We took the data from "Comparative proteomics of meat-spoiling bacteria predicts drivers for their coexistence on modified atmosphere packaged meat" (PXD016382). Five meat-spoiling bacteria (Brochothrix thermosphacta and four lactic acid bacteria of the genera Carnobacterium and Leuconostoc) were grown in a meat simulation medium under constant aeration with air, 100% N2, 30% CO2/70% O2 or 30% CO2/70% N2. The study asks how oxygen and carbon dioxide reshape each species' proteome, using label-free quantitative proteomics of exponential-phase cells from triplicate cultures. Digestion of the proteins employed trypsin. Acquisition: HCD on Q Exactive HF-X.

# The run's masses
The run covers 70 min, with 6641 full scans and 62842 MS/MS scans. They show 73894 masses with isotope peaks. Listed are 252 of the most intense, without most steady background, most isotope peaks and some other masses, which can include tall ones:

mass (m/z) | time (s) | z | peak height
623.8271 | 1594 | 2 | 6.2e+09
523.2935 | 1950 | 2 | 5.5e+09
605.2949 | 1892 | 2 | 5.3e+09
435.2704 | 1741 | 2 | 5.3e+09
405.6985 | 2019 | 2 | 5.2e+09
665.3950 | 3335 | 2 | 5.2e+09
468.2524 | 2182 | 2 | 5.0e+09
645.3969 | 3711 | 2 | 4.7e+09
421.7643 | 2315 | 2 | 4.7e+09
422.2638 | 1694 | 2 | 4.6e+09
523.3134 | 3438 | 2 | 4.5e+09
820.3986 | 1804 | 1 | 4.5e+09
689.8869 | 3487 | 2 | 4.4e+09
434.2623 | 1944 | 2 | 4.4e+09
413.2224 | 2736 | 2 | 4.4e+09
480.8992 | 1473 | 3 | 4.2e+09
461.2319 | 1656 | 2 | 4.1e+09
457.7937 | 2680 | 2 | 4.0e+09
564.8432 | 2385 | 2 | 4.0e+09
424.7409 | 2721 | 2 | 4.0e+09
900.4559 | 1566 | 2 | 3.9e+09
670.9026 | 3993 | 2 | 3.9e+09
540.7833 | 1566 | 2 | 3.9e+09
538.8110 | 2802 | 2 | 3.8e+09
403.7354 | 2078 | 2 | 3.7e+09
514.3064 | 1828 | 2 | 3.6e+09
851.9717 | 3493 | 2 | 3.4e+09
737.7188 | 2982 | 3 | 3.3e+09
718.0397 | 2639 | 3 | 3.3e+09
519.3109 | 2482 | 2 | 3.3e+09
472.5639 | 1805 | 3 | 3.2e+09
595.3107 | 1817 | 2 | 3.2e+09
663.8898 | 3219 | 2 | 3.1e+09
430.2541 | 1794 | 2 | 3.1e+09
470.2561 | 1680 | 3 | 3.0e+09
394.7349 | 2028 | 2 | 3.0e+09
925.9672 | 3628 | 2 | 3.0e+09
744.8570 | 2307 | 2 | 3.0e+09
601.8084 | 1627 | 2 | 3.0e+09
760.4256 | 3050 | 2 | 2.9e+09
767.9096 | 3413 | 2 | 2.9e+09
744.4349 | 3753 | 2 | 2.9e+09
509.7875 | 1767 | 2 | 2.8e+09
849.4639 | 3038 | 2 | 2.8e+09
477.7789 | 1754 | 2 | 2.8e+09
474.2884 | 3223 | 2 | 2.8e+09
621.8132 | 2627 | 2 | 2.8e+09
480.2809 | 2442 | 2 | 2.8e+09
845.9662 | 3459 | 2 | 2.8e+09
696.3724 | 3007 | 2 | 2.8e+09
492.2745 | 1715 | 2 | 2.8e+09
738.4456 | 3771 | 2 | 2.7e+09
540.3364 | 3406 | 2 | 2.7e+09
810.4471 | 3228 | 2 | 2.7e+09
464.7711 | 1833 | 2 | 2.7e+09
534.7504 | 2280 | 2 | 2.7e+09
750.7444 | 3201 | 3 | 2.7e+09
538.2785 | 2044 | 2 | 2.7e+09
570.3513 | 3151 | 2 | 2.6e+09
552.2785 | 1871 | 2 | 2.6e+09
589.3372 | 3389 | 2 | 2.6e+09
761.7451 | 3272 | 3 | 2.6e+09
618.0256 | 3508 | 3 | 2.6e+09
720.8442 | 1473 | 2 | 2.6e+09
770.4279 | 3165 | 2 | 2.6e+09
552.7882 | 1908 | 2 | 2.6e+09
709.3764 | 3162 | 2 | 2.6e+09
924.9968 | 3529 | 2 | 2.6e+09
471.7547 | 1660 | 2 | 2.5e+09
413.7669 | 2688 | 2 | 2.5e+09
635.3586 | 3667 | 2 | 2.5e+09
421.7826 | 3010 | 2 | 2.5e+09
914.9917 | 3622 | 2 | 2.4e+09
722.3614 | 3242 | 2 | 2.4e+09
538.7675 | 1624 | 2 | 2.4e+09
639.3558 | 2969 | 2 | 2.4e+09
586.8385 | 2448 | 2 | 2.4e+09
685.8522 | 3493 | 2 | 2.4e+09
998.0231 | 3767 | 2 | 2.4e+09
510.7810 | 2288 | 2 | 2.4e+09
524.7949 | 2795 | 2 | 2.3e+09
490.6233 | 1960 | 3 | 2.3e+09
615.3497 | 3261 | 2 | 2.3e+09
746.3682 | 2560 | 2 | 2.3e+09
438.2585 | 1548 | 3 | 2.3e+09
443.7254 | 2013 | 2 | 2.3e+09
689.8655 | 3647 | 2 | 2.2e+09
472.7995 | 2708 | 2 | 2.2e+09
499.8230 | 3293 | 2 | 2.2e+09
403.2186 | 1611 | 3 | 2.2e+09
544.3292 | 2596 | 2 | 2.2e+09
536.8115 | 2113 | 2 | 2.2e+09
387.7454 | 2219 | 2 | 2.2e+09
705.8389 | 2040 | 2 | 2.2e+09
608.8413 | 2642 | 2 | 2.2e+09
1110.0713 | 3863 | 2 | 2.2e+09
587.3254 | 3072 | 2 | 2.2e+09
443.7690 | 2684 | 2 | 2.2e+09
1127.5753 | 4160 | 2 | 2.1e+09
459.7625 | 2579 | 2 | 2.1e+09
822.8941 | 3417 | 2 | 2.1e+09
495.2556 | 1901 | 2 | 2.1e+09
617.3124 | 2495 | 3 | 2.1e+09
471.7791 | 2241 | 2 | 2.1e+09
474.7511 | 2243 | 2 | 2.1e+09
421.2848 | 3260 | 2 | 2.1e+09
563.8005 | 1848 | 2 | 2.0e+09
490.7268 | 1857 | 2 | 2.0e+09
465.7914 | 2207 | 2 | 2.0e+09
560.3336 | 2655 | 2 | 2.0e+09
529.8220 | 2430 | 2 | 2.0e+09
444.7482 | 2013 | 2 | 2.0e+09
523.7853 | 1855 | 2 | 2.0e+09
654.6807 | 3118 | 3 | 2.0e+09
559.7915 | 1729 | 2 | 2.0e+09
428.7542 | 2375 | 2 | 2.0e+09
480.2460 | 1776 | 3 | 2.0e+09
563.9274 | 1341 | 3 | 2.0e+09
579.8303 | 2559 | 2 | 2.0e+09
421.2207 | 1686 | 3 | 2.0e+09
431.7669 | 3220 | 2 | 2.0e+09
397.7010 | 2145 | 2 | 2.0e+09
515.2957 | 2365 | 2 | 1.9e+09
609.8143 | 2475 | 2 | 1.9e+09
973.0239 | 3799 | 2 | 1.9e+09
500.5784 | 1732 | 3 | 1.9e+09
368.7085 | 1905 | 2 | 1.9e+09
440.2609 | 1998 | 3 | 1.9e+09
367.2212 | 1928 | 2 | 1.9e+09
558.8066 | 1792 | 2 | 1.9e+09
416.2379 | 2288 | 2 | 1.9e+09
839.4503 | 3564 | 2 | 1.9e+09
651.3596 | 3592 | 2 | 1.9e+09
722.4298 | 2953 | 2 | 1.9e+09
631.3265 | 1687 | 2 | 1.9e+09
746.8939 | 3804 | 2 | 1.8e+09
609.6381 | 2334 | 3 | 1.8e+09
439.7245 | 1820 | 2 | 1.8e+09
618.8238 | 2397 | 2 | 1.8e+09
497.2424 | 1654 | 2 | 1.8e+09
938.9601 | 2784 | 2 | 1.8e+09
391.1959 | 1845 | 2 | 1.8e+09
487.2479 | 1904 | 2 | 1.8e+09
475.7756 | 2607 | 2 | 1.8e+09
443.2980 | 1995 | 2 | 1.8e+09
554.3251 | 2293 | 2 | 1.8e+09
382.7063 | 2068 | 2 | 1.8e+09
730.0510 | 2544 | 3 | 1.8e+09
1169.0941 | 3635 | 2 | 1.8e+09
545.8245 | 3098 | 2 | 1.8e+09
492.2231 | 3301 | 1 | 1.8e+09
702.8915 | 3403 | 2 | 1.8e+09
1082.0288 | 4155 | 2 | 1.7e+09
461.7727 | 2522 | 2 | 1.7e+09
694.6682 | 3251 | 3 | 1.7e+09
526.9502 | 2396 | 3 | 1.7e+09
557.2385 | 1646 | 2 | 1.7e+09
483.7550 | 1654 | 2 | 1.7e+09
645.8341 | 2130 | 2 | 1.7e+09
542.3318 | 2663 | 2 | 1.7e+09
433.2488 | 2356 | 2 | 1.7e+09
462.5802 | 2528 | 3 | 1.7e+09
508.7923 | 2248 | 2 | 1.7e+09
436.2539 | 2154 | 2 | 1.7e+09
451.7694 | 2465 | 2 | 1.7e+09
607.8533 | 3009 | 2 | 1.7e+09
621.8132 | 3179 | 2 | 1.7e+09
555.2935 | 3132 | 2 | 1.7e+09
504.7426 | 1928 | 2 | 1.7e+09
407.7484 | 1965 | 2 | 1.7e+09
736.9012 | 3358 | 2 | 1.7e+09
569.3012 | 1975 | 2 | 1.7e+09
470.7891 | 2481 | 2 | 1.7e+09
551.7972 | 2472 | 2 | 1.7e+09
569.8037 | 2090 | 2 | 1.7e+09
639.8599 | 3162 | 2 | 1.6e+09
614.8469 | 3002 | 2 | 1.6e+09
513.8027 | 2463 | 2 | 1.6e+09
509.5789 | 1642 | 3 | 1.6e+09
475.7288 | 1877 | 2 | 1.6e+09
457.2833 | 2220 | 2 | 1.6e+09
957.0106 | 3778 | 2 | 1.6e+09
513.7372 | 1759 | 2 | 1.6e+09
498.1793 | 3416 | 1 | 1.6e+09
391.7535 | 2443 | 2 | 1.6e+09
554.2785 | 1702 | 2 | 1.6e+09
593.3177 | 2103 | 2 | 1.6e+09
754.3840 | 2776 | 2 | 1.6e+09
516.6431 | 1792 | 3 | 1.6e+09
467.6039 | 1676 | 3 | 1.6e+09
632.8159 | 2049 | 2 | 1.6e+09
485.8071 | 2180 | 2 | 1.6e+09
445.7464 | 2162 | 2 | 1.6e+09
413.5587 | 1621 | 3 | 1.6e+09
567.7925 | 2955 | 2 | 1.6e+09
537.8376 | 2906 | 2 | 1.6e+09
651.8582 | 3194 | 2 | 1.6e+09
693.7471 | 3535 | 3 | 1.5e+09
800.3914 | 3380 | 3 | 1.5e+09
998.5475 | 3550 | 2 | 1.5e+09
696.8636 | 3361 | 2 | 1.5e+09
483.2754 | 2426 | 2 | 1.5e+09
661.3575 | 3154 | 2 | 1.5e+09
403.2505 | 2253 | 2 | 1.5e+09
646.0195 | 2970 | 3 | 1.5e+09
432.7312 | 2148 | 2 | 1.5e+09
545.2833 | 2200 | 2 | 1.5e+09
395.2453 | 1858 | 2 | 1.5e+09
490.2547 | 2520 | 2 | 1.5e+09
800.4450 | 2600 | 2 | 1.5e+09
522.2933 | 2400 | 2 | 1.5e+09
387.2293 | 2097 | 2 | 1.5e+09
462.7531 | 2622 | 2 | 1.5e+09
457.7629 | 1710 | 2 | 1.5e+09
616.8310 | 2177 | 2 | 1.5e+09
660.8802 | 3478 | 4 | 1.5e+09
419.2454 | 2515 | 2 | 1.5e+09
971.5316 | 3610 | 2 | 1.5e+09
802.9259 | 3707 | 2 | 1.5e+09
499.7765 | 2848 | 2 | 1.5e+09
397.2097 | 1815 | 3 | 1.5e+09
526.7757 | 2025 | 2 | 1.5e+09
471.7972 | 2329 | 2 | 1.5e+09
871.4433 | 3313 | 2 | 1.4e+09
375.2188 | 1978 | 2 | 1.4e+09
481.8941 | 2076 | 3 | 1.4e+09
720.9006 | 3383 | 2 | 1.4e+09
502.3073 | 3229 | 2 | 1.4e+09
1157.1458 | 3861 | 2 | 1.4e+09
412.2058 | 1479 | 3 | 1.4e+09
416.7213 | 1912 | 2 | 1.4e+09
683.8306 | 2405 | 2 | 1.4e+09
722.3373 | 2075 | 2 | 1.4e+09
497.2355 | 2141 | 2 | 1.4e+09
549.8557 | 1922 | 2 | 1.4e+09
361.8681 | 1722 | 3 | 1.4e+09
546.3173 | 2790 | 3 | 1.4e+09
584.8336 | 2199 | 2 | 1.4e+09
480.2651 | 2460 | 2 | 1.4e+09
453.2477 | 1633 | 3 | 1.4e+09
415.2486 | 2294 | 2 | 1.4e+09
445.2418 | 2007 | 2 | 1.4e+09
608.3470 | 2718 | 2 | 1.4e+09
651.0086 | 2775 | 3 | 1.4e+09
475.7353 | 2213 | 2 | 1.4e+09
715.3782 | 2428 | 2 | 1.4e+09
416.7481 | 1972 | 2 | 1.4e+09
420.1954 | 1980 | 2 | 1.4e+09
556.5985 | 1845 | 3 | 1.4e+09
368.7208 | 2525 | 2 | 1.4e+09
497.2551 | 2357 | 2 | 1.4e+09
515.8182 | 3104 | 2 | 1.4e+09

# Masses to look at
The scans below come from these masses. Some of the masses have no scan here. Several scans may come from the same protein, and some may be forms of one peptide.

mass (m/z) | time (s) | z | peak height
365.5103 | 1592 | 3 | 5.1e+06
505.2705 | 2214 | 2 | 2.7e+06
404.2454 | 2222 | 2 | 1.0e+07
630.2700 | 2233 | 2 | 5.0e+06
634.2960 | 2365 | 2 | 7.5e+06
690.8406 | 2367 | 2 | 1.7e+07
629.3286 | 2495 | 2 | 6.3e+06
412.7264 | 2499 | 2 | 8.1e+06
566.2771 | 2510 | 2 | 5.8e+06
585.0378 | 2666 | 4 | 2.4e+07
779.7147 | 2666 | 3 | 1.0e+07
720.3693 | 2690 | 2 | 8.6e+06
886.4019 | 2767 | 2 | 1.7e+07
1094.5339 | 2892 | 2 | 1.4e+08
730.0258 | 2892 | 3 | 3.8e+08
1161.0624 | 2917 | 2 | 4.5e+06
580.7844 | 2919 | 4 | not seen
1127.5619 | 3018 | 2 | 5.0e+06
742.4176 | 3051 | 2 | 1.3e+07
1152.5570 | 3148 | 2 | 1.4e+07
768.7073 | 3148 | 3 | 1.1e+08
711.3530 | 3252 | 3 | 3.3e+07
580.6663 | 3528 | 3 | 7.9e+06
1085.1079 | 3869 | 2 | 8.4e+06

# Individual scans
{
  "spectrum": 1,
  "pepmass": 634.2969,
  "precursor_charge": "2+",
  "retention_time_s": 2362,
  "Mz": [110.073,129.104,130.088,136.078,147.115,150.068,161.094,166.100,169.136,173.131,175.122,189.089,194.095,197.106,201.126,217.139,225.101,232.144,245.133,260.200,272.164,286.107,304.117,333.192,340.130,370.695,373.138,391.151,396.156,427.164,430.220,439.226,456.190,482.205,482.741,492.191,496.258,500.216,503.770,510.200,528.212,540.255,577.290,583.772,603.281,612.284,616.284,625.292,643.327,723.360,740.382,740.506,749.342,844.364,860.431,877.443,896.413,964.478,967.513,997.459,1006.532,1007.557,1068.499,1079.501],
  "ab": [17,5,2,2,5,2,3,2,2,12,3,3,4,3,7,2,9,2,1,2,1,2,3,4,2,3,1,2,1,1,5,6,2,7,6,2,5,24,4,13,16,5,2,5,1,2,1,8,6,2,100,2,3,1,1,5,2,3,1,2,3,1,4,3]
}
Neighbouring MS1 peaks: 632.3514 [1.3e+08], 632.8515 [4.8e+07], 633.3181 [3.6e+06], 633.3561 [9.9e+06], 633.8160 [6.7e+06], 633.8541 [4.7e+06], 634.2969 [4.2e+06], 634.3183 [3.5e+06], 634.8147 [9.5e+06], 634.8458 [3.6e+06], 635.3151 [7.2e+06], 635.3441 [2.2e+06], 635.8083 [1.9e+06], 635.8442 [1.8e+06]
Match: TSDSHPFYTGR
Conf.: confident
Next best: none
Source protein: Large ribosomal subunit protein bL31B (rpmE2, A0AAW9JW86)
Explained peaks:
y(1) +R	175.122
y(2) +G	232.144
y(3) +T	333.192
y(4) +Y	496.258
y(5) +F	643.327
y(6) +P	740.382
y(6)^2+	370.695
y(7) +H	877.443
y(7)^2+	439.226
y(8) +S	964.478
y(8)^2+	482.741
y(9) +D	1079.501
y(9)^2+	540.255
y(10)^2+ +S	583.772
b(2) +TS	189.089
b(3) +D	304.117
b(4) +S	391.151
b(5) +H	528.212
y(6)-17	723.360
y(7)-18^2+	430.220
b(3)-18	286.107
b(4)-18	373.138
b(5)-18	510.200
a(2)	161.094
a(5)	500.216
precursor-18^2+	625.292
internal-SH-28	197.106
internal-SH	225.101
internal-PF	245.133
internal-DSH	340.130
internal-SDSH	427.164
Imm-H	110.073
Imm-Y	136.078

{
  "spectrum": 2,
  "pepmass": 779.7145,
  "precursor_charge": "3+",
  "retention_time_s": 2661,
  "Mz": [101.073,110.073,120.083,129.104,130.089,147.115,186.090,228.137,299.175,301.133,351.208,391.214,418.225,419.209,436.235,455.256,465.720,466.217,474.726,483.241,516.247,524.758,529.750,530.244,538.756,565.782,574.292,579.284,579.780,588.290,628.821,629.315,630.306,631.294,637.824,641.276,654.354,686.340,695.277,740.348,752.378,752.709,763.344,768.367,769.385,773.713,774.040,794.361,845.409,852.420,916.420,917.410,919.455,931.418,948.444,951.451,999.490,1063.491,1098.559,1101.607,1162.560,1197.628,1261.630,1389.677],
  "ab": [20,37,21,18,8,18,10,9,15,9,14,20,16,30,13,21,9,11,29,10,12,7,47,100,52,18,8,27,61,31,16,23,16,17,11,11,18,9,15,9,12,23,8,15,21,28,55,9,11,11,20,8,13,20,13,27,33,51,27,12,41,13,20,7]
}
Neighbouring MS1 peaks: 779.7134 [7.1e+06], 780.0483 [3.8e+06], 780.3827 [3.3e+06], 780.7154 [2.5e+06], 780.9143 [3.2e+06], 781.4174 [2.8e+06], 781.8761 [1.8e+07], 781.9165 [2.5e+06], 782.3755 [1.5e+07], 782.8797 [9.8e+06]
Match: QGIHPDYHQVVFM[Oxidation]DTTTGFK
Conf.: confident
Next best: none
Source protein: Large ribosomal subunit protein bL31B (rpmE2, A0AAW9JW86)
Explained peaks:
y(1) +K	147.115
y(3) +GF	351.208
y(6) +TTT	654.354
y(7) +D	769.385
y(8) +M[Oxidation]	916.420
y(9) +F	1063.491
y(10) +V	1162.560
y(11) +V	1261.630
y(12) +Q	1389.677
y(14)^2+ +YH	845.409
y(16)^2+ +PD	951.451
b(2) +QG	186.090
b(3) +I	299.175
b(4) +H	436.235
b(8)	948.444
b(8)^2+	474.726
b(9)^2+ +Q	538.756
b(10)^2+ +V	588.290
b(11)^2+ +V	637.824
y(1)-18	129.104
y(1)-17	130.089
y(8)-64	852.420
y(9)-64	999.490
y(10)-64	1098.559
y(11)-64	1197.628
y(12)-18^2+	686.340
y(16)-64^2+	919.455
b(4)-18	418.225
b(4)-17	419.209
b(6)-18	630.306
b(6)-17	631.294
b(7)-17	794.361
b(8)-17	931.418
b(8)-18^2+	465.720
b(8)-17^2+	466.217
b(9)-18^2+	529.750
b(9)-17^2+	530.244
b(10)-18^2+	579.284
b(10)-17^2+	579.780
b(11)-18^2+	628.821
b(11)-17^2+	629.315
a(1)	101.073
precursor-18^3+	773.713
precursor-17^3+	774.040
internal-QV	228.137
internal-YH	301.133
internal-PDYHQ	641.276
internal-PDYHQV	740.348
Imm-H	110.073
Imm-F	120.083

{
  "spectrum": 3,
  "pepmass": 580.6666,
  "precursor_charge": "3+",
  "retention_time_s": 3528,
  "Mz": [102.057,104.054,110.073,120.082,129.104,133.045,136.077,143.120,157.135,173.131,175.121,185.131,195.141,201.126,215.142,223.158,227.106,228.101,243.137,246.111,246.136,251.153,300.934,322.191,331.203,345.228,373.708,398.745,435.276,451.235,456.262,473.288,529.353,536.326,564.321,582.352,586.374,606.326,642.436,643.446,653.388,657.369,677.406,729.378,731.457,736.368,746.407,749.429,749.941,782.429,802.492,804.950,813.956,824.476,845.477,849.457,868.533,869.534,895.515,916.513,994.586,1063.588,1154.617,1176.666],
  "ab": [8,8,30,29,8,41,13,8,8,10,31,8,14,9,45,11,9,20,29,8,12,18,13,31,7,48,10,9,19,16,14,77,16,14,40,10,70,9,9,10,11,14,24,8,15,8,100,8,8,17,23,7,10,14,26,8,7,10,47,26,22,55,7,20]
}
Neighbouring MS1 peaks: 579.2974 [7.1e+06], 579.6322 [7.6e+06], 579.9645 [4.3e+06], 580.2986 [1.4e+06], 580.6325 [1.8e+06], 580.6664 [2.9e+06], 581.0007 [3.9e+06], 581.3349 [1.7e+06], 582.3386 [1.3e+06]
Match: IEALHIFAVC[Carbamidomethyl]LQGIR
Conf.: confident
Next best: none
Source protein: PTS mannose/fructose/sorbose transporter subunit IIC (RAK27_14620, A0AAW9JW93)
Explained peaks:
y(1) +R	175.121
y(3) +GI	345.228
y(4) +Q	473.288
y(5) +L	586.374
y(6) +C[Carbamidomethyl]	746.407
y(6)^2+	373.708
y(7) +V	845.477
y(8) +A	916.513
y(9) +F	1063.588
y(10) +I	1176.666
y(11)^2+ +H	657.369
y(13)^2+ +AL	749.429
y(14)^2+ +E	813.956
b(2) +IE	243.137
b(5) +ALH	564.321
b(6) +I	677.406
b(7) +F	824.476
b(8) +A	895.515
b(9) +V	994.586
b(10) +C[Carbamidomethyl]	1154.617
y(4)-17	456.262
y(6)-17	729.378
y(14)-18^2+	804.950
a(2)	215.142
a(5)	536.326
internal-AL-28	157.135
internal-AL	185.131
internal-LH-28	223.158
internal-LH	251.153
internal-ALH	322.191
internal-ALHI	435.276
internal-EALH	451.235
Imm-E	102.057
Imm-H	110.073
Imm-F	120.082
Imm-C(cam)	133.045

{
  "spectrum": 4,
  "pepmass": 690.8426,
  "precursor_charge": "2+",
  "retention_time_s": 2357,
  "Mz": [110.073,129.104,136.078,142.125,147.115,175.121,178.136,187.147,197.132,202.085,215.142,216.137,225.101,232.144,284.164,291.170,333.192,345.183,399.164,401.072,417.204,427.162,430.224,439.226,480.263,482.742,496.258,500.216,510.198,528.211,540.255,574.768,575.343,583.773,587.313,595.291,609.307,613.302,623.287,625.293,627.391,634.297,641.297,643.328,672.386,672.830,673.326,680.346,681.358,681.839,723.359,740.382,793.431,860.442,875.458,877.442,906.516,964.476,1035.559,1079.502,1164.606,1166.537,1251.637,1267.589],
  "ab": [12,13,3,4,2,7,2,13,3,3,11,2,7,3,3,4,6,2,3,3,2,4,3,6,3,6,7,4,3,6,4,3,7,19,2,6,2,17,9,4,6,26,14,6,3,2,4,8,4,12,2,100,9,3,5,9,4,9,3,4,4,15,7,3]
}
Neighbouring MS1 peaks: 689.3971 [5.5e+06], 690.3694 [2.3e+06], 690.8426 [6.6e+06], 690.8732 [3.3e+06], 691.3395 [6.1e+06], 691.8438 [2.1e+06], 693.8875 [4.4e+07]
Against scan 1, this peptide measures about 113.09 Da heavier. The peaks in common include scan 1's y(6), y(7), y(7)^2+, y(8), y(8)^2+, y(9), y(9)^2+ and y(10)^2+. Moved by the same mass: that scan's b(3) to 417.204 (b(4) here), b(5) to 641.297 (b(6) here).
Match: ITSDSHPFYTGR
Conf.: confident
Next best: none
Source protein: Large ribosomal subunit protein bL31B (rpmE2, A0AAW9JW86)
Explained peaks:
y(1) +R	175.121
y(2) +G	232.144
y(3) +T	333.192
y(4) +Y	496.258
y(5) +F	643.328
y(6) +P	740.382
y(7) +H	877.442
y(7)^2+	439.226
y(8) +S	964.476
y(8)^2+	482.742
y(9) +D	1079.502
y(9)^2+	540.255
y(10) +S	1166.537
y(10)^2+	583.773
y(11) +T	1267.589
y(11)^2+	634.297
b(2) +IT	215.142
b(4) +SD	417.204
b(6) +SH	641.297
y(6)-17	723.359
y(7)-18^2+	430.224
y(10)-18^2+	574.768
y(11)-18^2+	625.293
b(2)-18	197.132
b(3)-18	284.164
b(6)-18	623.287
a(2)	187.147
a(6)	613.302
precursor-18^2+	681.839
internal-SH	225.101
internal-SDSH	427.162
Imm-H	110.073
Imm-Y	136.078

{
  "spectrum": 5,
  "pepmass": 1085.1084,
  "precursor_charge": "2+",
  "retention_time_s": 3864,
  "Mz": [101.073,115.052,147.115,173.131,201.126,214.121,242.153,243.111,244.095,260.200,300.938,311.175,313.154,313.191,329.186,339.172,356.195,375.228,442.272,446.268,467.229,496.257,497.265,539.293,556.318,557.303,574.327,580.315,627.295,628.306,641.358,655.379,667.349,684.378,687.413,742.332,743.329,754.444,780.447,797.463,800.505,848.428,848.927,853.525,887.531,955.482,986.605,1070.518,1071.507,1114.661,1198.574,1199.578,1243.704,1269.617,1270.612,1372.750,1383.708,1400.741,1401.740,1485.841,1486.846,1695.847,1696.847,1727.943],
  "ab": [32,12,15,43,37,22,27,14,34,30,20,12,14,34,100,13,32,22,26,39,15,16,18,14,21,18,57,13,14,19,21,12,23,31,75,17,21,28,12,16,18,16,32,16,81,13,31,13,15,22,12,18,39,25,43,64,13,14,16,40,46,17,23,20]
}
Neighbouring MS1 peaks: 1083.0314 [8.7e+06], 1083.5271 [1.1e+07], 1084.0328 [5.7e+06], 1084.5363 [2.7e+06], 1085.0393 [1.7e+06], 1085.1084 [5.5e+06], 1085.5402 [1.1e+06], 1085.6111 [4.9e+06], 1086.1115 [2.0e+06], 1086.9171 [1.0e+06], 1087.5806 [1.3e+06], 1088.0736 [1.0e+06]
Match: SIQLNQLEEQVSIIQADLK
Conf.: confident
Next best: none
Source protein: tRNA1(Val) (Adenine(37)-N6)-methyltransferase (RAK27_10860, A0AAW9JV62)
Explained peaks:
y(1) +K	147.115
y(2) +L	260.200
y(3) +D	375.228
y(4) +A	446.268
y(5) +Q	574.327
y(6) +I	687.413
y(7) +I	800.505
y(8) +S	887.531
y(9) +V	986.605
y(10) +Q	1114.661
y(11) +E	1243.704
y(12) +E	1372.750
y(13) +L	1485.841
y(15) +NQ	1727.943
b(2) +SI	201.126
b(3) +Q	329.186
b(4) +L	442.272
b(5) +N	556.318
b(6) +Q	684.378
b(7) +L	797.463
y(5)-17	557.303
b(3)-18	311.175
b(5)-17	539.293
b(6)-17	667.349
a(2)	173.131
internal-IQ	242.153
internal-NQ	243.111
internal-IQA	313.191
internal-QLN	356.195
Imm-Q	101.073
y(13) M+1	1486.846

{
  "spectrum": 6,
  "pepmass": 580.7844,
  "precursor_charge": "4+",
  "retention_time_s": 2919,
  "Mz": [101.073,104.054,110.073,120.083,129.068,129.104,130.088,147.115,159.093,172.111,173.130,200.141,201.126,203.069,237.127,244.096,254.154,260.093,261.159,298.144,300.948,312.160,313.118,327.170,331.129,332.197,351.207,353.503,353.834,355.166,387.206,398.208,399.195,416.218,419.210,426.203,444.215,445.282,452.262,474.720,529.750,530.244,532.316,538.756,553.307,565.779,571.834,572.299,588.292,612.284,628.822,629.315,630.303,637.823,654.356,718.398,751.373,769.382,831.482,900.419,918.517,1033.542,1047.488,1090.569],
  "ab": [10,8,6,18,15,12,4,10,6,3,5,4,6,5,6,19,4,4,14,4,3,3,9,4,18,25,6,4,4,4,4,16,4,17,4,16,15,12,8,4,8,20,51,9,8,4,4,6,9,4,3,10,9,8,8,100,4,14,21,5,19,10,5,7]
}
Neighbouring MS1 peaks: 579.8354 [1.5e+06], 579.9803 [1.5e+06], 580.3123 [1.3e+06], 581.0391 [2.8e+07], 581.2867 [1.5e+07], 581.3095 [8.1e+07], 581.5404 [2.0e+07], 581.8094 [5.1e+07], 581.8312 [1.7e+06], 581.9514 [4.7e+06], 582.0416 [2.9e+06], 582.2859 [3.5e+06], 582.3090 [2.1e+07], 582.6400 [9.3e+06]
Compared with scan 2, the neutral mass is about 17.01 Da lighter. Shared peaks include that scan's y(1), y(3), y(6) and y(7). Shifted by that mass, divided by the ion's charge: that scan's b(9)^2+ to 530.244, b(11)^2+ to 629.315.
Match: [Gln->pyro-Glu]-QGIHPDYHQVVFM[Oxidation]DTTTGFK
Conf.: fairly confident
Next best: none
Source protein: Large ribosomal subunit protein bL31B (rpmE2, A0AAW9JW86)
Explained peaks:
y(1) +K	147.115
y(3) +GF	351.207
y(4) +T	452.262
y(5) +T	553.307
y(6) +T	654.356
y(7) +D	769.382
b(4)	419.210
b(9)^2+	530.244
b(9)^3+	353.834
b(11)^2+ +VV	629.315
y(1)-18	129.104
y(1)-17	130.088
y(7)-18	751.373
a(3)	254.154
Imm-Q	101.073
Imm-M	104.054
Imm-H	110.073
Imm-F	120.083

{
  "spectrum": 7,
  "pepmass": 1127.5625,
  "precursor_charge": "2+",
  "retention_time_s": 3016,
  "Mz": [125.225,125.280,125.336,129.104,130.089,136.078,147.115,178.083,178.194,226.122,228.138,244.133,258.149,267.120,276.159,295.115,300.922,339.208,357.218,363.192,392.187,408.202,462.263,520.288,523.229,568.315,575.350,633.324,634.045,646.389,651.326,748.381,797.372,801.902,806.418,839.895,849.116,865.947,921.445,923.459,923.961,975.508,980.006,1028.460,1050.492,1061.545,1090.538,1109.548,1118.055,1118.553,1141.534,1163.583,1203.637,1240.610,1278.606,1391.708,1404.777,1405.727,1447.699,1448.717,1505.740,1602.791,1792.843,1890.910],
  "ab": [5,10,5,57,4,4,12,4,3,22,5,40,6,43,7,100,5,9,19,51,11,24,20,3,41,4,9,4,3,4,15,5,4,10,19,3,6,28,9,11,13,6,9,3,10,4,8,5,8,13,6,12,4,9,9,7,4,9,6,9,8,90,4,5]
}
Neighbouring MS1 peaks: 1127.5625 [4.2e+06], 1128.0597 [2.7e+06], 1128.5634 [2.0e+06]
Match: no confident match

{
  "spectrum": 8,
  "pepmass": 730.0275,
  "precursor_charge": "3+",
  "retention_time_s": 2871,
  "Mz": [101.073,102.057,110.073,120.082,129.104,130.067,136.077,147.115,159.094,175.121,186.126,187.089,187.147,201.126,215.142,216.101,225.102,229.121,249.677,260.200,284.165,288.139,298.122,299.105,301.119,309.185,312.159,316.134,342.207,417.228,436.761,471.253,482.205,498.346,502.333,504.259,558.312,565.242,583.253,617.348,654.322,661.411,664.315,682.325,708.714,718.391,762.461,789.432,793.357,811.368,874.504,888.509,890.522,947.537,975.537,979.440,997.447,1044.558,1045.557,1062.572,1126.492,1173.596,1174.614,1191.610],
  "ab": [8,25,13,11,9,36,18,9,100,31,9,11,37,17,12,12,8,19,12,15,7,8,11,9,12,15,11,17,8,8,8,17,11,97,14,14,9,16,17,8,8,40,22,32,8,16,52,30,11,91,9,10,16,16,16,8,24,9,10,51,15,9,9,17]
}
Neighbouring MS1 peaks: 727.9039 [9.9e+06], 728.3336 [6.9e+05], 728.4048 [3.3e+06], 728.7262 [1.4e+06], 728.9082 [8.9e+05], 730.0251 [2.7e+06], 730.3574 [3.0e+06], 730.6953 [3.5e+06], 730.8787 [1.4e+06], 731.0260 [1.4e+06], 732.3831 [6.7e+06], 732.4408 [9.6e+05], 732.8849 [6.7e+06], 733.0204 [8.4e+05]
Match: HSQETVEWEDGQTYPLIR
Conf.: confident
Next best: none
Source protein: Large ribosomal subunit protein bL31B (rpmE2, A0AAW9JW86)
Explained peaks:
y(1) +R	175.121
y(4) +PLI	498.346
y(4)^2+	249.677
y(5) +Y	661.411
y(6) +T	762.461
y(7) +Q	890.522
y(8) +G	947.537
y(9) +D	1062.572
y(10) +E	1191.610
b(2) +HS	225.102
b(4) +QE	482.205
b(5) +T	583.253
b(6) +V	682.325
b(7) +E	811.368
b(8) +W	997.447
b(9) +E	1126.492
y(7)-18^2+	436.761
y(9)-18	1044.558
y(10)-18	1173.596
b(5)-18	565.242
b(6)-18	664.315
b(7)-18	793.357
b(8)-18	979.440
internal-TV	201.126
internal-SQ	216.101
internal-EW-28	288.139
internal-EW-18	298.122
internal-DGQ	301.119
internal-EW	316.134
Imm-Q	101.073
Imm-E	102.057
Imm-H	110.073
Imm-Y	136.077
Imm-W	159.094
y(9)-18 M+1	1045.557
Probably mixed in: DLEQSVATLSGGQR, charge 2, m/z 730.88; its peaks: b(2) 229.121, y(4) 417.228, y(5) 504.259, y(6) 617.348, y(7) 718.391, y(8) 789.432, y(10) 975.537

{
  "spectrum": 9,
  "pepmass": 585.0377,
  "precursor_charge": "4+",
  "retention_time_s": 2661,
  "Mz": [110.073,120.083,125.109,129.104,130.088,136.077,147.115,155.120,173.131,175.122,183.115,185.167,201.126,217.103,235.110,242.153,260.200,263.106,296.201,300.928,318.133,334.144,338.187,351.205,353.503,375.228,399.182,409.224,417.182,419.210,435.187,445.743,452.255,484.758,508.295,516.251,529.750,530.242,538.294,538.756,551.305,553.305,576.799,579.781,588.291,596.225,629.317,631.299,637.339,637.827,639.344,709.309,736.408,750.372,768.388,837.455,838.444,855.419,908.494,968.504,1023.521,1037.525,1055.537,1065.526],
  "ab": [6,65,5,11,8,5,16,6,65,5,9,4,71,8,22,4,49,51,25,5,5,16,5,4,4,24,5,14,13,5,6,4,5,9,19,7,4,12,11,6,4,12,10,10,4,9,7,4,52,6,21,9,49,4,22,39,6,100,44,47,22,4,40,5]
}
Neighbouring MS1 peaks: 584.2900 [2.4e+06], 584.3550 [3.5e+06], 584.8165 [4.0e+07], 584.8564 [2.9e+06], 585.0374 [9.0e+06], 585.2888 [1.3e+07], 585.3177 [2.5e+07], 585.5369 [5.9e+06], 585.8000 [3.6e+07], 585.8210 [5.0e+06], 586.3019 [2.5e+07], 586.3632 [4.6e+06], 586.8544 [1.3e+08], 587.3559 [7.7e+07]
The same neutral mass as scan 2, at another charge and at about the same time. The peaks in common include that scan's b(9)^2+, b(10)^2+, b(11)^2+, y(1) and y(3).
Match: QGIHPDYHQVVFM[Oxidation]DTTTGFK
Conf.: fairly confident
Next best: none
Source protein: Large ribosomal subunit protein bL31B (rpmE2, A0AAW9JW86)
Explained peaks:
y(1) +K	147.115
y(3) +GF	351.205
y(4) +T	452.255
y(5) +T	553.305
b(9)^2+	538.756
b(10)^2+ +V	588.291
b(11)^2+ +V	637.827
y(1)-18	129.104
y(1)-17	130.088
b(4)-17	419.210
b(9)-18^2+	529.750
b(9)-17^2+	530.242
b(10)-17^2+	579.781
b(11)-17^2+	629.317
Imm-H	110.073
Imm-F	120.083
Imm-Y	136.077
Probably mixed in: FDATVEVAYR, charge 2, m/z 585.80; its peaks: y(1) 175.122, b(2) 263.106, b(3) 334.144, y(2) 338.187, y(3) 409.224, y(4) 508.295, y(5) 637.339, y(6) 736.408, y(7) 837.455, y(8) 908.494, y(9) 1023.521

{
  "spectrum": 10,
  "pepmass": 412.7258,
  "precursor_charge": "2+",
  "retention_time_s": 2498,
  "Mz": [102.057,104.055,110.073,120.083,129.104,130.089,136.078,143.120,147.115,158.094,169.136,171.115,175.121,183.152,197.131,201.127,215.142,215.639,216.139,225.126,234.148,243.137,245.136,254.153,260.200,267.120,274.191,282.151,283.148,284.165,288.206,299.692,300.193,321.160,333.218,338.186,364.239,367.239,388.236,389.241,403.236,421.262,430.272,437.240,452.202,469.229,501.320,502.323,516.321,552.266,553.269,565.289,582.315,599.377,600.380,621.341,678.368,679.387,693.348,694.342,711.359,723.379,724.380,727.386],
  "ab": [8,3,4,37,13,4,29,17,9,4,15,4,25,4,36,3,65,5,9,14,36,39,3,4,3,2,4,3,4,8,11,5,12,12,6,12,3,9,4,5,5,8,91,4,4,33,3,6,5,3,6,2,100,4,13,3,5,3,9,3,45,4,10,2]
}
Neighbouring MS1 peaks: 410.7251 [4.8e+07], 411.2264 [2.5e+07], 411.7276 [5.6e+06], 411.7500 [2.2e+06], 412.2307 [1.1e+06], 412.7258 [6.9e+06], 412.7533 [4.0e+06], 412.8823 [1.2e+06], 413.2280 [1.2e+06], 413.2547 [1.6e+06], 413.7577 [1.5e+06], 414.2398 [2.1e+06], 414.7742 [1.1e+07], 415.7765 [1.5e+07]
Match: none found

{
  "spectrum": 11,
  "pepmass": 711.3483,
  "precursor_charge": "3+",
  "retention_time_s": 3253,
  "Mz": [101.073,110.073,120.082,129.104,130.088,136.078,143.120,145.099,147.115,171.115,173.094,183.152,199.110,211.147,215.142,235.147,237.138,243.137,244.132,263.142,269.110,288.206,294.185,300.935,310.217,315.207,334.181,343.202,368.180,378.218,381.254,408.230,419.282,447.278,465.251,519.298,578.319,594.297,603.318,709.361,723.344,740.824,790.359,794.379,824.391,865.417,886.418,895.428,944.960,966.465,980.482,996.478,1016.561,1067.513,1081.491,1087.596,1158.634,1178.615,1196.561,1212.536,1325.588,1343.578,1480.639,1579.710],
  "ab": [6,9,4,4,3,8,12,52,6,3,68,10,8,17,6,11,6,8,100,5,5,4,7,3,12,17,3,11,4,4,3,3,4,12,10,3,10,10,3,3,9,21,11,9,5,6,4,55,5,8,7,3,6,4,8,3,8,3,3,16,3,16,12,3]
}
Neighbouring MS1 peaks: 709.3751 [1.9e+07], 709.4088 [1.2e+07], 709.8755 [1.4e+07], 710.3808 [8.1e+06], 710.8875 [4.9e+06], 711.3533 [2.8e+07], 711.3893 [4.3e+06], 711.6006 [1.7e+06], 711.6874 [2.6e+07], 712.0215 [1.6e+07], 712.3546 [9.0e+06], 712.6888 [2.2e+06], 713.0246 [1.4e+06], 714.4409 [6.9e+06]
Match: TAAVPIVHMMDTAAEEGNFK
Conf.: fairly confident
Next best: none
Source protein: PTS mannose/fructose/sorbose transporter subunit IIC (RAK27_14620, A0AAW9JW93)
Explained peaks:
y(1) +K	147.115
y(2) +F	294.185
y(3) +N	408.230
y(4) +G	465.251
y(5) +E	594.297
y(6) +E	723.344
y(7) +A	794.379
y(8) +A	865.417
y(9) +T	966.465
y(10) +D	1081.491
y(11) +M	1212.536
y(12) +M	1343.578
y(13) +H	1480.639
y(13)^2+	740.824
y(14) +V	1579.710
y(14)^2+	790.359
y(16)^2+ +PI	895.428
y(17)^2+ +V	944.960
y(18)^2+ +A	980.482
b(2) +TA	173.094
b(3) +A	244.132
b(4) +V	343.202
y(1)-18	129.104
y(1)-17	130.088
y(16)-18^2+	886.418
a(2)	145.099
a(4)	315.207
internal-AV-28	143.120
internal-AV	171.115
internal-PI-28	183.152
internal-PI	211.147
internal-VH	237.138
internal-HM	269.110
internal-VPI	310.217
internal-VHM	368.180
internal-AVPI	381.254
internal-PIVH	447.278
internal-PIVHM	578.319
internal-PIVHMM	709.361
Imm-H	110.073
Imm-F	120.082

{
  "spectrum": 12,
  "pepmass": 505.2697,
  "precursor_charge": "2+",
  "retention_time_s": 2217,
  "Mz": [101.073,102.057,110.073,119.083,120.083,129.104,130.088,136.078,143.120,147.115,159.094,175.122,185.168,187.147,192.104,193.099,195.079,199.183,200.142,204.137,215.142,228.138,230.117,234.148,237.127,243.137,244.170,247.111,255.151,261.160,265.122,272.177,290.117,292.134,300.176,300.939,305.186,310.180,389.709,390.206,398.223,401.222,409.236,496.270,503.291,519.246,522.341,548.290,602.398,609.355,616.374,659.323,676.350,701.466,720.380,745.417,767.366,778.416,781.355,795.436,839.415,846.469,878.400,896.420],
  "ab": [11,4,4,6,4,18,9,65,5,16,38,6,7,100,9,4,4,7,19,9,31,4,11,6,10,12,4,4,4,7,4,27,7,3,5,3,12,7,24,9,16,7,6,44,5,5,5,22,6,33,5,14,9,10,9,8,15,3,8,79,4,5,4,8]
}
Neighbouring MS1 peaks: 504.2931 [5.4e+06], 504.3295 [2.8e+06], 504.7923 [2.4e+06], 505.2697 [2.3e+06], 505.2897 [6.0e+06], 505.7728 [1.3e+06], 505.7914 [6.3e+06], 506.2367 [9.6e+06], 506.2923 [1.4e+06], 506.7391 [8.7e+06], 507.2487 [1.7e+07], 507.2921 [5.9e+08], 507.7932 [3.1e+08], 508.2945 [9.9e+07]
Match: YTELLENK
Conf.: confident
Next best: none
Source protein: DNA-3-methyladenine glycosylase I (RAK27_06760, A0AAW9JP05)
Explained peaks:
y(1) +K	147.115
y(2) +N	261.160
y(3) +E	390.206
y(4) +L	503.291
y(5) +L	616.374
y(6) +E	745.417
y(7) +T	846.469
b(2) +YT	265.122
y(1)-18	129.104
y(1)-17	130.088
y(5)-17^2+	300.176
b(2)-18	247.111
a(2)	237.127
precursor-18^2+	496.270
Imm-E	102.057
Imm-Y	136.078
Probably mixed in: TIWLSHPR, charge 2, m/z 505.29; its peaks: y(1) 175.122, b(2) 215.142, y(2) 272.177, b(3) 401.222, y(3) 409.236, y(5) 609.355, y(6) 795.436

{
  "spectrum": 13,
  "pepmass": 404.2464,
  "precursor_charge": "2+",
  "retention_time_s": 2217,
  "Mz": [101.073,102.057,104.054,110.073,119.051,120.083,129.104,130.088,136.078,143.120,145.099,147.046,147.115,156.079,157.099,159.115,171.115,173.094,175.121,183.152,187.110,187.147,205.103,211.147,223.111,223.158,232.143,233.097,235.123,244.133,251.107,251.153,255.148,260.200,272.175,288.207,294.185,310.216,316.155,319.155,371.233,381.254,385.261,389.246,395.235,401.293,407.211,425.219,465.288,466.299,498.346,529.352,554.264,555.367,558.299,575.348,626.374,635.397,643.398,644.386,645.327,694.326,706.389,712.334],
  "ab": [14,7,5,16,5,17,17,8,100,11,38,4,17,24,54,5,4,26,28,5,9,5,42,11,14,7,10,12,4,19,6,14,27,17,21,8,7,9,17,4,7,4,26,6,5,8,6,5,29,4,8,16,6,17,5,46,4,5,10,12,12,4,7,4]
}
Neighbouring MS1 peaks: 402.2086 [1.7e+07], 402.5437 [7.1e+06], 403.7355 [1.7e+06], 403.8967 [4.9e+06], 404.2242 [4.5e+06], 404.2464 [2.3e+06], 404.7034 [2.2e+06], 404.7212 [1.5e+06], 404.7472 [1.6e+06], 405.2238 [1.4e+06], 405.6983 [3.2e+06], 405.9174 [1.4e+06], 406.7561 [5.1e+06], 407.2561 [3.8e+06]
Match: TAAVPIVH
Conf.: confident
Next best: none
Source protein: PTS mannose/fructose/sorbose transporter subunit IIC (RAK27_14620, A0AAW9JW93)
Explained peaks:
y(1) +H	156.079
y(2) +V	255.148
y(4) +PI	465.288
y(6) +AV	635.397
b(2) +TA	173.094
b(3) +A	244.133
a(2)	145.099
internal-VPI	310.216
internal-AVPI	381.254
Imm-H	110.073

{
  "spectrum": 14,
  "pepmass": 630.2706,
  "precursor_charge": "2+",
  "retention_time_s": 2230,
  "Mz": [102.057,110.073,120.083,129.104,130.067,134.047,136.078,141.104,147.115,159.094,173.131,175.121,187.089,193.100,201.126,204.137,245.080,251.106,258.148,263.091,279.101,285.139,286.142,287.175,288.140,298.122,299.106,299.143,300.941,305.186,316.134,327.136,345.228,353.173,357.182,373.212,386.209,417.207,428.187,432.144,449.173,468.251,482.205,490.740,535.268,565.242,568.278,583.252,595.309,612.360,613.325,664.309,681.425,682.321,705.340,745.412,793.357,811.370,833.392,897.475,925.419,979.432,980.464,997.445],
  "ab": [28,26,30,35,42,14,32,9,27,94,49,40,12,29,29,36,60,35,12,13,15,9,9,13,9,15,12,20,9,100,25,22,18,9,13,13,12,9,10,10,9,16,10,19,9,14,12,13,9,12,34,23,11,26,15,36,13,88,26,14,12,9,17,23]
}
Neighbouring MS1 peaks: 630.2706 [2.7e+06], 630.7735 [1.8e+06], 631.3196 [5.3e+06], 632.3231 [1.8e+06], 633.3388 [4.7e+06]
Against scan 8, the neutral mass is about 928.53 Da lighter. Recurring here: scan 8's b(4), b(5), b(6), b(7) and b(8).
Match: HSQETVEWED
Conf.: confident
Next best: none
Source protein: Large ribosomal subunit protein bL31B (rpmE2, A0AAW9JW86)
Explained peaks:
y(1) +D	134.047
y(2) +E	263.091
y(3) +W	449.173
b(4)	482.205
b(5) +T	583.252
b(6) +V	682.321
b(7) +E	811.370
b(8) +W	997.445
y(2)-18	245.080
b(5)-18	565.242
b(6)-18	664.309
b(7)-18	793.357
b(8)-18	979.432
Imm-E	102.057
Imm-H	110.073
Imm-W	159.094

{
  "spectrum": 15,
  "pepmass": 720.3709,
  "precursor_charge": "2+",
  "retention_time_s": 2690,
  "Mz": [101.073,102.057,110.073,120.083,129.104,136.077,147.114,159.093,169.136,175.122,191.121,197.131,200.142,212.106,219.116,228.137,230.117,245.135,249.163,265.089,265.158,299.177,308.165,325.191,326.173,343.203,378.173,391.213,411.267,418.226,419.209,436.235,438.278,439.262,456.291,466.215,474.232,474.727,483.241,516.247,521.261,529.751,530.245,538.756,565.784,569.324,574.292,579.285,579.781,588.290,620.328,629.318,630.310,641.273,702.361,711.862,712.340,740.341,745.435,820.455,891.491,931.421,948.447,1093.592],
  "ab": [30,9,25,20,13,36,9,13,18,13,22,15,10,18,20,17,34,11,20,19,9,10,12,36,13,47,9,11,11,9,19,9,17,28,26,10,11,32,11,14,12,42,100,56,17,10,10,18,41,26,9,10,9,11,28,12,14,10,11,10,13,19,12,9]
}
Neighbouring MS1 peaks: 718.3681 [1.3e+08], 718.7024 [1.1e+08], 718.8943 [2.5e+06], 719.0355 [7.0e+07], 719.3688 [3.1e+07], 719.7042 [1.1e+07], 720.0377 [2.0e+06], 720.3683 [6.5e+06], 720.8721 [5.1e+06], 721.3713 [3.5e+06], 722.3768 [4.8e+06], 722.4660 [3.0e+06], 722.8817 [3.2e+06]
Match: QGIHPDYHQVVF
Conf.: tentative
Next best: none
Source protein: Large ribosomal subunit protein bL31B (rpmE2, A0AAW9JW86), if the peptide is right
Explained peaks:
y(2) +VF	265.158
b(3) +QGI	299.177
b(4) +H	436.235
b(8)	948.447
b(8)^2+	474.727
b(9)^2+ +Q	538.756
b(10)^2+ +V	588.290
b(4)-18	418.226
b(4)-17	419.209
b(6)-18	630.310
b(8)-17	931.421
b(8)-17^2+	466.215
b(9)-18^2+	529.751
b(9)-17^2+	530.245
b(10)-18^2+	579.285
b(10)-17^2+	579.781
b(11)-17^2+	629.318
a(1)	101.073
precursor-17^2+	711.862
internal-QV-28	200.142
internal-QV	228.137
internal-PDYHQ	641.273
internal-PDYHQV	740.341
Imm-H	110.073
Imm-F	120.083
Imm-Y	136.077

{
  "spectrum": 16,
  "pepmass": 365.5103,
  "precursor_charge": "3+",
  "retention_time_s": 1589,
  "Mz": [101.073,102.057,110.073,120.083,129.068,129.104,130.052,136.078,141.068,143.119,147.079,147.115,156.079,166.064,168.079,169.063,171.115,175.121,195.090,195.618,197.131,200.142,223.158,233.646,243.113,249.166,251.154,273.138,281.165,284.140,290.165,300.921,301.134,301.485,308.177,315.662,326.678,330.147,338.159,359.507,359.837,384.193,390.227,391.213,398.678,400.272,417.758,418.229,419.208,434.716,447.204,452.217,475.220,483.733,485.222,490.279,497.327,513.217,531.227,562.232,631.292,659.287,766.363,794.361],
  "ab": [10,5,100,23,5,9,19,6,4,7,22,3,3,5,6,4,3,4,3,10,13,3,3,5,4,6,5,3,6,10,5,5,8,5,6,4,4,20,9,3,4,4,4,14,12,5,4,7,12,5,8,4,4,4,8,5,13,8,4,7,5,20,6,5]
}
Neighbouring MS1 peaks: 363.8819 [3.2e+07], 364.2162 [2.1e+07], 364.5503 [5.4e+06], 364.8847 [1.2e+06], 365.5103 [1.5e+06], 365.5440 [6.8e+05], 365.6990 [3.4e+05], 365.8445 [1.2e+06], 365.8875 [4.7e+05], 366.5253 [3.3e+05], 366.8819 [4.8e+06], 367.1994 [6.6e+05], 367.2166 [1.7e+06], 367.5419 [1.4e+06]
Match: QGIHPDYHQ
Conf.: confident
Next best: none
Source protein: Large ribosomal subunit protein bL31B (rpmE2, A0AAW9JW86)
Explained peaks:
y(1) +Q	147.079
y(2) +H	284.140
y(3) +Y	447.204
y(4) +D	562.232
y(5) +P	659.287
y(5)^2+	330.147
y(6)^2+ +H	398.678
y(8)^2+ +GI	483.733
y(1)-18	129.068
y(1)-17	130.052
y(8)-17^2+	475.220
b(2)-18	168.079
b(2)-17	169.063
b(3)-18	281.165
b(4)-18	418.229
b(4)-17	419.208
b(6)-17	631.292
b(6)-18^2+	315.662
b(7)-17	794.361
a(1)	101.073
precursor-18^3+	359.507
precursor-17^3+	359.837
internal-GI-28	143.119
internal-GI	171.115
internal-IH-28	223.158
internal-IH	251.154
internal-YH-28	273.138
internal-YH	301.134
internal-GIH	308.177
internal-HPDY	513.217
Imm-H	110.073
Imm-Y	136.078

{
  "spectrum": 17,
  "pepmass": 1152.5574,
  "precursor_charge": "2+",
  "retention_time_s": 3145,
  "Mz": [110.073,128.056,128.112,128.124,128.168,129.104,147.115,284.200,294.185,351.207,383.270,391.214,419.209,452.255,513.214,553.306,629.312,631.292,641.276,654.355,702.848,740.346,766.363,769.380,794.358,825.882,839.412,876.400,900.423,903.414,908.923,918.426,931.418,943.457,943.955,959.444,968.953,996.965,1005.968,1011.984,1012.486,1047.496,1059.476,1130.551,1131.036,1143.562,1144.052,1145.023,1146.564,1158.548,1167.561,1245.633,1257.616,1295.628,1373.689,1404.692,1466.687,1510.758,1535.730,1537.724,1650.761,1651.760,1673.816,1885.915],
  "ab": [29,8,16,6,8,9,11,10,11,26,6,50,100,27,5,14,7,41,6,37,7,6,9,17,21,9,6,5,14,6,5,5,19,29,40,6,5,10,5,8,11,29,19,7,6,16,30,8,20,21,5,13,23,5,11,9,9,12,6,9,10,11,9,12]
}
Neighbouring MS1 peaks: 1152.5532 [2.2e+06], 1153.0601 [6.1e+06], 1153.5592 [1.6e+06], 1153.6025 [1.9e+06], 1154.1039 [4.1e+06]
Relative to scan 6, the neutral mass is about 16.01 Da lighter. Recurring here: that scan's b(4), b(11)^2+, y(1), y(3), y(4), y(5), y(6) and y(7).
Match: [Gln->pyro-Glu]-QGIHPDYHQVVFMDTTTGFK
Conf.: confident
Next best: none
Source protein: Large ribosomal subunit protein bL31B (rpmE2, A0AAW9JW86)
Explained peaks:
y(1) +K	147.115
y(2) +F	294.185
y(3) +G	351.207
y(4) +T	452.255
y(5) +T	553.306
y(6) +T	654.355
y(7) +D	769.380
y(8) +M	900.423
y(9) +F	1047.496
y(10) +V	1146.564
y(11) +V	1245.633
y(12) +Q	1373.689
y(13) +H	1510.758
y(14) +Y	1673.816
y(16) +PD	1885.915
y(16)^2+	943.457
y(17)^2+ +H	1011.984
b(4)	419.209
b(6) +PD	631.292
b(7) +Y	794.358
b(8) +H	931.418
b(9) +Q	1059.476
b(10) +V	1158.548
b(11) +V	1257.616
b(11)^2+	629.312
b(12) +F	1404.692
b(12)^2+	702.848
b(13) +M	1535.730
b(14) +D	1650.761
b(14)^2+	825.882
b(15)^2+ +T	876.400
b(18)^2+ +TTG	1005.968
y(1)-18	129.104
b(16)-17^2+	918.426
b(18)-18^2+	996.965
a(4)	391.214
a(7)	766.363
a(10)	1130.551
precursor-18^2+	1143.562
precursor-17^2+	1144.052
internal-HPDY	513.214
internal-PDYHQ	641.276
internal-PDYHQV	740.346
Imm-H	110.073
y(16)^2+ M+1	943.955
y(17)^2+ M+1	1012.486
b(14) M+1	1651.760

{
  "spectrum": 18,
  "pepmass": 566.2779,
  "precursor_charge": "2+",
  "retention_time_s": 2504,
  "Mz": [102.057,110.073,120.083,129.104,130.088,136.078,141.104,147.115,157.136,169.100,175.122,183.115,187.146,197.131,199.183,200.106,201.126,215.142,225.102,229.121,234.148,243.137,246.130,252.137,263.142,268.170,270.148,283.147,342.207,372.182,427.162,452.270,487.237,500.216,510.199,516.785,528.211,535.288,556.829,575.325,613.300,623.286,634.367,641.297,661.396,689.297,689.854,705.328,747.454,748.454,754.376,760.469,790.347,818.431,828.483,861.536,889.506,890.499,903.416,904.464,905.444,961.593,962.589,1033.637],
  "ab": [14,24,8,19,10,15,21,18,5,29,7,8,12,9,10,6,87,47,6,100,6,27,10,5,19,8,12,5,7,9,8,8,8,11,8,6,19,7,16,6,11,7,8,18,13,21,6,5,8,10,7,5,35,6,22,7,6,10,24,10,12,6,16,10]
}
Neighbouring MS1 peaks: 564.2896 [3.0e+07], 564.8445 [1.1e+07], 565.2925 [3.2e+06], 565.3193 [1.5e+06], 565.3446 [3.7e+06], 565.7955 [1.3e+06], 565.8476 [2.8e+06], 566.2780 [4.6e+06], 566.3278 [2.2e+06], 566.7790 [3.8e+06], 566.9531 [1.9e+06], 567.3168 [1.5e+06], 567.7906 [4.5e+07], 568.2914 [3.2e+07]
Match: VEITSDSHPF
Conf.: confident
Next best: none
Source protein: Large ribosomal subunit protein bL31B (rpmE2, A0AAW9JW86)
Explained peaks:
y(2) +PF	263.142
y(4) +SH	487.237
y(6) +SD	689.297
y(7) +T	790.347
b(2) +VE	229.121
b(3) +I	342.207
a(2)	201.126
internal-SDSH	427.162
Imm-E	102.057
Imm-H	110.073
Imm-F	120.083

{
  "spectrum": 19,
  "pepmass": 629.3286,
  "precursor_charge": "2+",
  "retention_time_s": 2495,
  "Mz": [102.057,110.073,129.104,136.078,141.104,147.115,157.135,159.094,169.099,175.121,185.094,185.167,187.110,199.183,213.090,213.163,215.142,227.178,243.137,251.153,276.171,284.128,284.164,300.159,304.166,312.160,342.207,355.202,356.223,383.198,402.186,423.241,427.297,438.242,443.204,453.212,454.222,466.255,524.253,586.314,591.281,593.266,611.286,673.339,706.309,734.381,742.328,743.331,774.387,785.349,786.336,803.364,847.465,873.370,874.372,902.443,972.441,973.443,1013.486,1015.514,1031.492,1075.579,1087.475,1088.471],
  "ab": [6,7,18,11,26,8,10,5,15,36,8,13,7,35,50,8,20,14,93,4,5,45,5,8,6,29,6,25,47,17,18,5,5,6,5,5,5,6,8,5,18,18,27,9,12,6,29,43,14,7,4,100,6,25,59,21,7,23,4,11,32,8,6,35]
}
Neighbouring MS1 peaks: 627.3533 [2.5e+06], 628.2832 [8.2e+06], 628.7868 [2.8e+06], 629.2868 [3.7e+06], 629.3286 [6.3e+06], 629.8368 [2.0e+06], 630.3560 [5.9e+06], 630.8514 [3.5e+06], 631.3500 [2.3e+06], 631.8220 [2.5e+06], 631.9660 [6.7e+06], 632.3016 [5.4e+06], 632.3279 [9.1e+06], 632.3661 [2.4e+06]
Match: none found

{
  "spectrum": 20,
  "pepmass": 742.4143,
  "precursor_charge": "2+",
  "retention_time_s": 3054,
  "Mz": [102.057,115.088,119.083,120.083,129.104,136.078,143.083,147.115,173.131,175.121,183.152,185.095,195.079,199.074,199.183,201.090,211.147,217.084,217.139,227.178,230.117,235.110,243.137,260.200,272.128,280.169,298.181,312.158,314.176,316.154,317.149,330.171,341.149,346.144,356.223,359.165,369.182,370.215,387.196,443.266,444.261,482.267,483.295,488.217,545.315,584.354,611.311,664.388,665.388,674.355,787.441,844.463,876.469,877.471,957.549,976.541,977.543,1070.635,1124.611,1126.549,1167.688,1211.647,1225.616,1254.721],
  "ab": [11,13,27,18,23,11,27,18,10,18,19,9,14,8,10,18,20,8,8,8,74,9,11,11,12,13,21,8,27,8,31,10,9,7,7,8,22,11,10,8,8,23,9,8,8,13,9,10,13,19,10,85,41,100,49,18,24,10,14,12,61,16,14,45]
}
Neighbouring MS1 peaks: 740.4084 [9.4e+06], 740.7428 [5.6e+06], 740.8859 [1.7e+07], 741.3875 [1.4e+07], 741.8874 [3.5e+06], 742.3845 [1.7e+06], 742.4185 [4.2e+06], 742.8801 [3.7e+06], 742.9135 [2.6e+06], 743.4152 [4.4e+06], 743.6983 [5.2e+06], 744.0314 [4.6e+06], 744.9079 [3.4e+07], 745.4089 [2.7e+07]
Match: TQSPIIGIELQER
Conf.: fairly confident
Next best: none
Source protein: tRNA1(Val) (Adenine(37)-N6)-methyltransferase (RAK27_10860, A0AAW9JV62)
Explained peaks:
y(1) +R	175.121
y(4) +LQE	545.315
y(5) +E	674.355
y(6) +I	787.441
y(7) +G	844.463
y(8) +I	957.549
y(9) +I	1070.635
y(10) +P	1167.688
y(10)^2+	584.354
y(11) +S	1254.721
b(2) +TQ	230.117
b(3) +S	317.149
internal-SPI-18	280.169
internal-SPI	298.181
internal-IEL	356.223
Imm-E	102.057

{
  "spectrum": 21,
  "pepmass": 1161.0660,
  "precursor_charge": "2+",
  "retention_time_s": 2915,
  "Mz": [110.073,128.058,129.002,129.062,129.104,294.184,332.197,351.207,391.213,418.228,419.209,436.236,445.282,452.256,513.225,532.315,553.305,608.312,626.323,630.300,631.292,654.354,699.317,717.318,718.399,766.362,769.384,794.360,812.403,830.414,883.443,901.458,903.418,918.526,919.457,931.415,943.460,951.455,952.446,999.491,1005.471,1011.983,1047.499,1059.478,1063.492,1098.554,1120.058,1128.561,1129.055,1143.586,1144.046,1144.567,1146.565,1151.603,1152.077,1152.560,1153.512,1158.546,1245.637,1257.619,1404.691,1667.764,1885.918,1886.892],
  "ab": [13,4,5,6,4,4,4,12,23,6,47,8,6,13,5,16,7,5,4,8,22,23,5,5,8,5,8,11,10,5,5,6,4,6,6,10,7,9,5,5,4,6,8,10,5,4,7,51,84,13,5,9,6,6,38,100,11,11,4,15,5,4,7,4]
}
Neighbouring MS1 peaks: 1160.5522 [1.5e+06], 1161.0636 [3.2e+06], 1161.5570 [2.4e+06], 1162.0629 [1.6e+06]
Against scan 2, this peptide measures about 16.00 Da lighter. Recurring here: scan 2's b(4), y(3), y(6) and y(7). Moved by the same mass, divided by the ion's charge: that scan's y(9) to 1047.499, y(10) to 1146.565, y(11) to 1245.637, y(16)^2+ to 943.460.
Match: QGIHPDYHQVVFMDTTTGFK
Conf.: confident
Next best: none
Source protein: Large ribosomal subunit protein bL31B (rpmE2, A0AAW9JW86)
Explained peaks:
y(2) +FK	294.184
y(3) +G	351.207
y(4) +T	452.256
y(5) +T	553.305
y(6) +T	654.354
y(7) +D	769.384
y(9) +FM	1047.499
y(10) +V	1146.565
y(11) +V	1245.637
y(16)	1885.918
y(16)^2+	943.460
y(17)^2+ +H	1011.983
b(4)	436.236
y(1)-18	129.104
y(10)-18	1128.561
b(4)-18	418.228
b(4)-17	419.209
b(6)-18	630.300
b(6)-17	631.292
b(7)-17	794.360
b(8)-17	931.415
b(9)-17	1059.478
b(10)-17	1158.546
b(11)-17	1257.619
b(12)-17	1404.691
b(18)-18^2+	1005.471
precursor-18^2+	1152.077
precursor-17^2+	1152.560
Imm-H	110.073

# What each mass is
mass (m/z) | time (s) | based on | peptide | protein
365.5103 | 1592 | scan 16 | QGIHPDYHQ | rpmE2
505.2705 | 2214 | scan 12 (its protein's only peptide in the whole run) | YTELLENK | DNA-3-methyladenine glycosylase I (A0AAW9JP05) (rests on one peptide)
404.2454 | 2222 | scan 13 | TAAVPIVH | PTS mannose/fructose/sorbose transporter subunit IIC (A0AAW9JW93)
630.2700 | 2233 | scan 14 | HSQETVEWED | rpmE2
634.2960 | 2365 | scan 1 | TSDSHPFYTGR | rpmE2
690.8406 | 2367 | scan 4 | ITSDSHPFYTGR | rpmE2
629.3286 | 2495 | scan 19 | unknown | -
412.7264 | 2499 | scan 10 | unknown | -
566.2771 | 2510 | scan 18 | VEITSDSHPF | rpmE2
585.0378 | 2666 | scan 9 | QGIHPDYHQVVFM[Oxidation]DTTTGFK | rpmE2
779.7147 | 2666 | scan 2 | QGIHPDYHQVVFM[Oxidation]DTTTGFK | rpmE2
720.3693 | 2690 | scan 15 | QGIHPDYHQVVF (only a guess) | rpmE2, if the peptide is right
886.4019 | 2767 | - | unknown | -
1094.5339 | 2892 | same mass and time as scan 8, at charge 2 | HSQETVEWEDGQTYPLIR | rpmE2
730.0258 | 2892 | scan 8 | HSQETVEWEDGQTYPLIR | rpmE2
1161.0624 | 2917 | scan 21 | QGIHPDYHQVVFMDTTTGFK | rpmE2
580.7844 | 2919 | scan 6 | [Gln->pyro-Glu]-QGIHPDYHQVVFM[Oxidation]DTTTGFK | rpmE2
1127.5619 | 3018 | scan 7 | unknown | -
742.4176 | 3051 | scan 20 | TQSPIIGIELQER | tRNA1(Val) (Adenine(37)-N6)-methyltransferase (A0AAW9JV62)
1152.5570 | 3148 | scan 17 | [Gln->pyro-Glu]-QGIHPDYHQVVFMDTTTGFK | rpmE2
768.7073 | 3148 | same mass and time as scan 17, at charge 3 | [Gln->pyro-Glu]-QGIHPDYHQVVFMDTTTGFK | rpmE2
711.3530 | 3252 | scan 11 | TAAVPIVHMMDTAAEEGNFK | PTS mannose/fructose/sorbose transporter subunit IIC (A0AAW9JW93)
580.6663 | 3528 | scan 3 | IEALHIFAVC[Carbamidomethyl]LQGIR | PTS mannose/fructose/sorbose transporter subunit IIC (A0AAW9JW93)
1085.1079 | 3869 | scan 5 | SIQLNQLEEQVSIIQADLK | tRNA1(Val) (Adenine(37)-N6)-methyltransferase (A0AAW9JV62)

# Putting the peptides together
- Scans 1, 2, 4, 6, 8, 9, 14, 16, 17, 18 and 21: 7 peptides of Large ribosomal subunit protein bL31B (rpmE2, A0AAW9JW86). These scans cover residues 3-22 and 30-61 of its 87 residues. Scan 15 may belong here too.
- Scans 3, 11 and 13: 3 peptides of PTS mannose/fructose/sorbose transporter subunit IIC (RAK27_14620, A0AAW9JW93). These scans cover residues 116-135 and 137-151 of its 268 residues.
- Scans 5 and 20: 2 peptides of tRNA1(Val) (Adenine(37)-N6)-methyltransferase (RAK27_10860, A0AAW9JV62). These scans cover residues 69-81 and 89-107 of its 251 residues.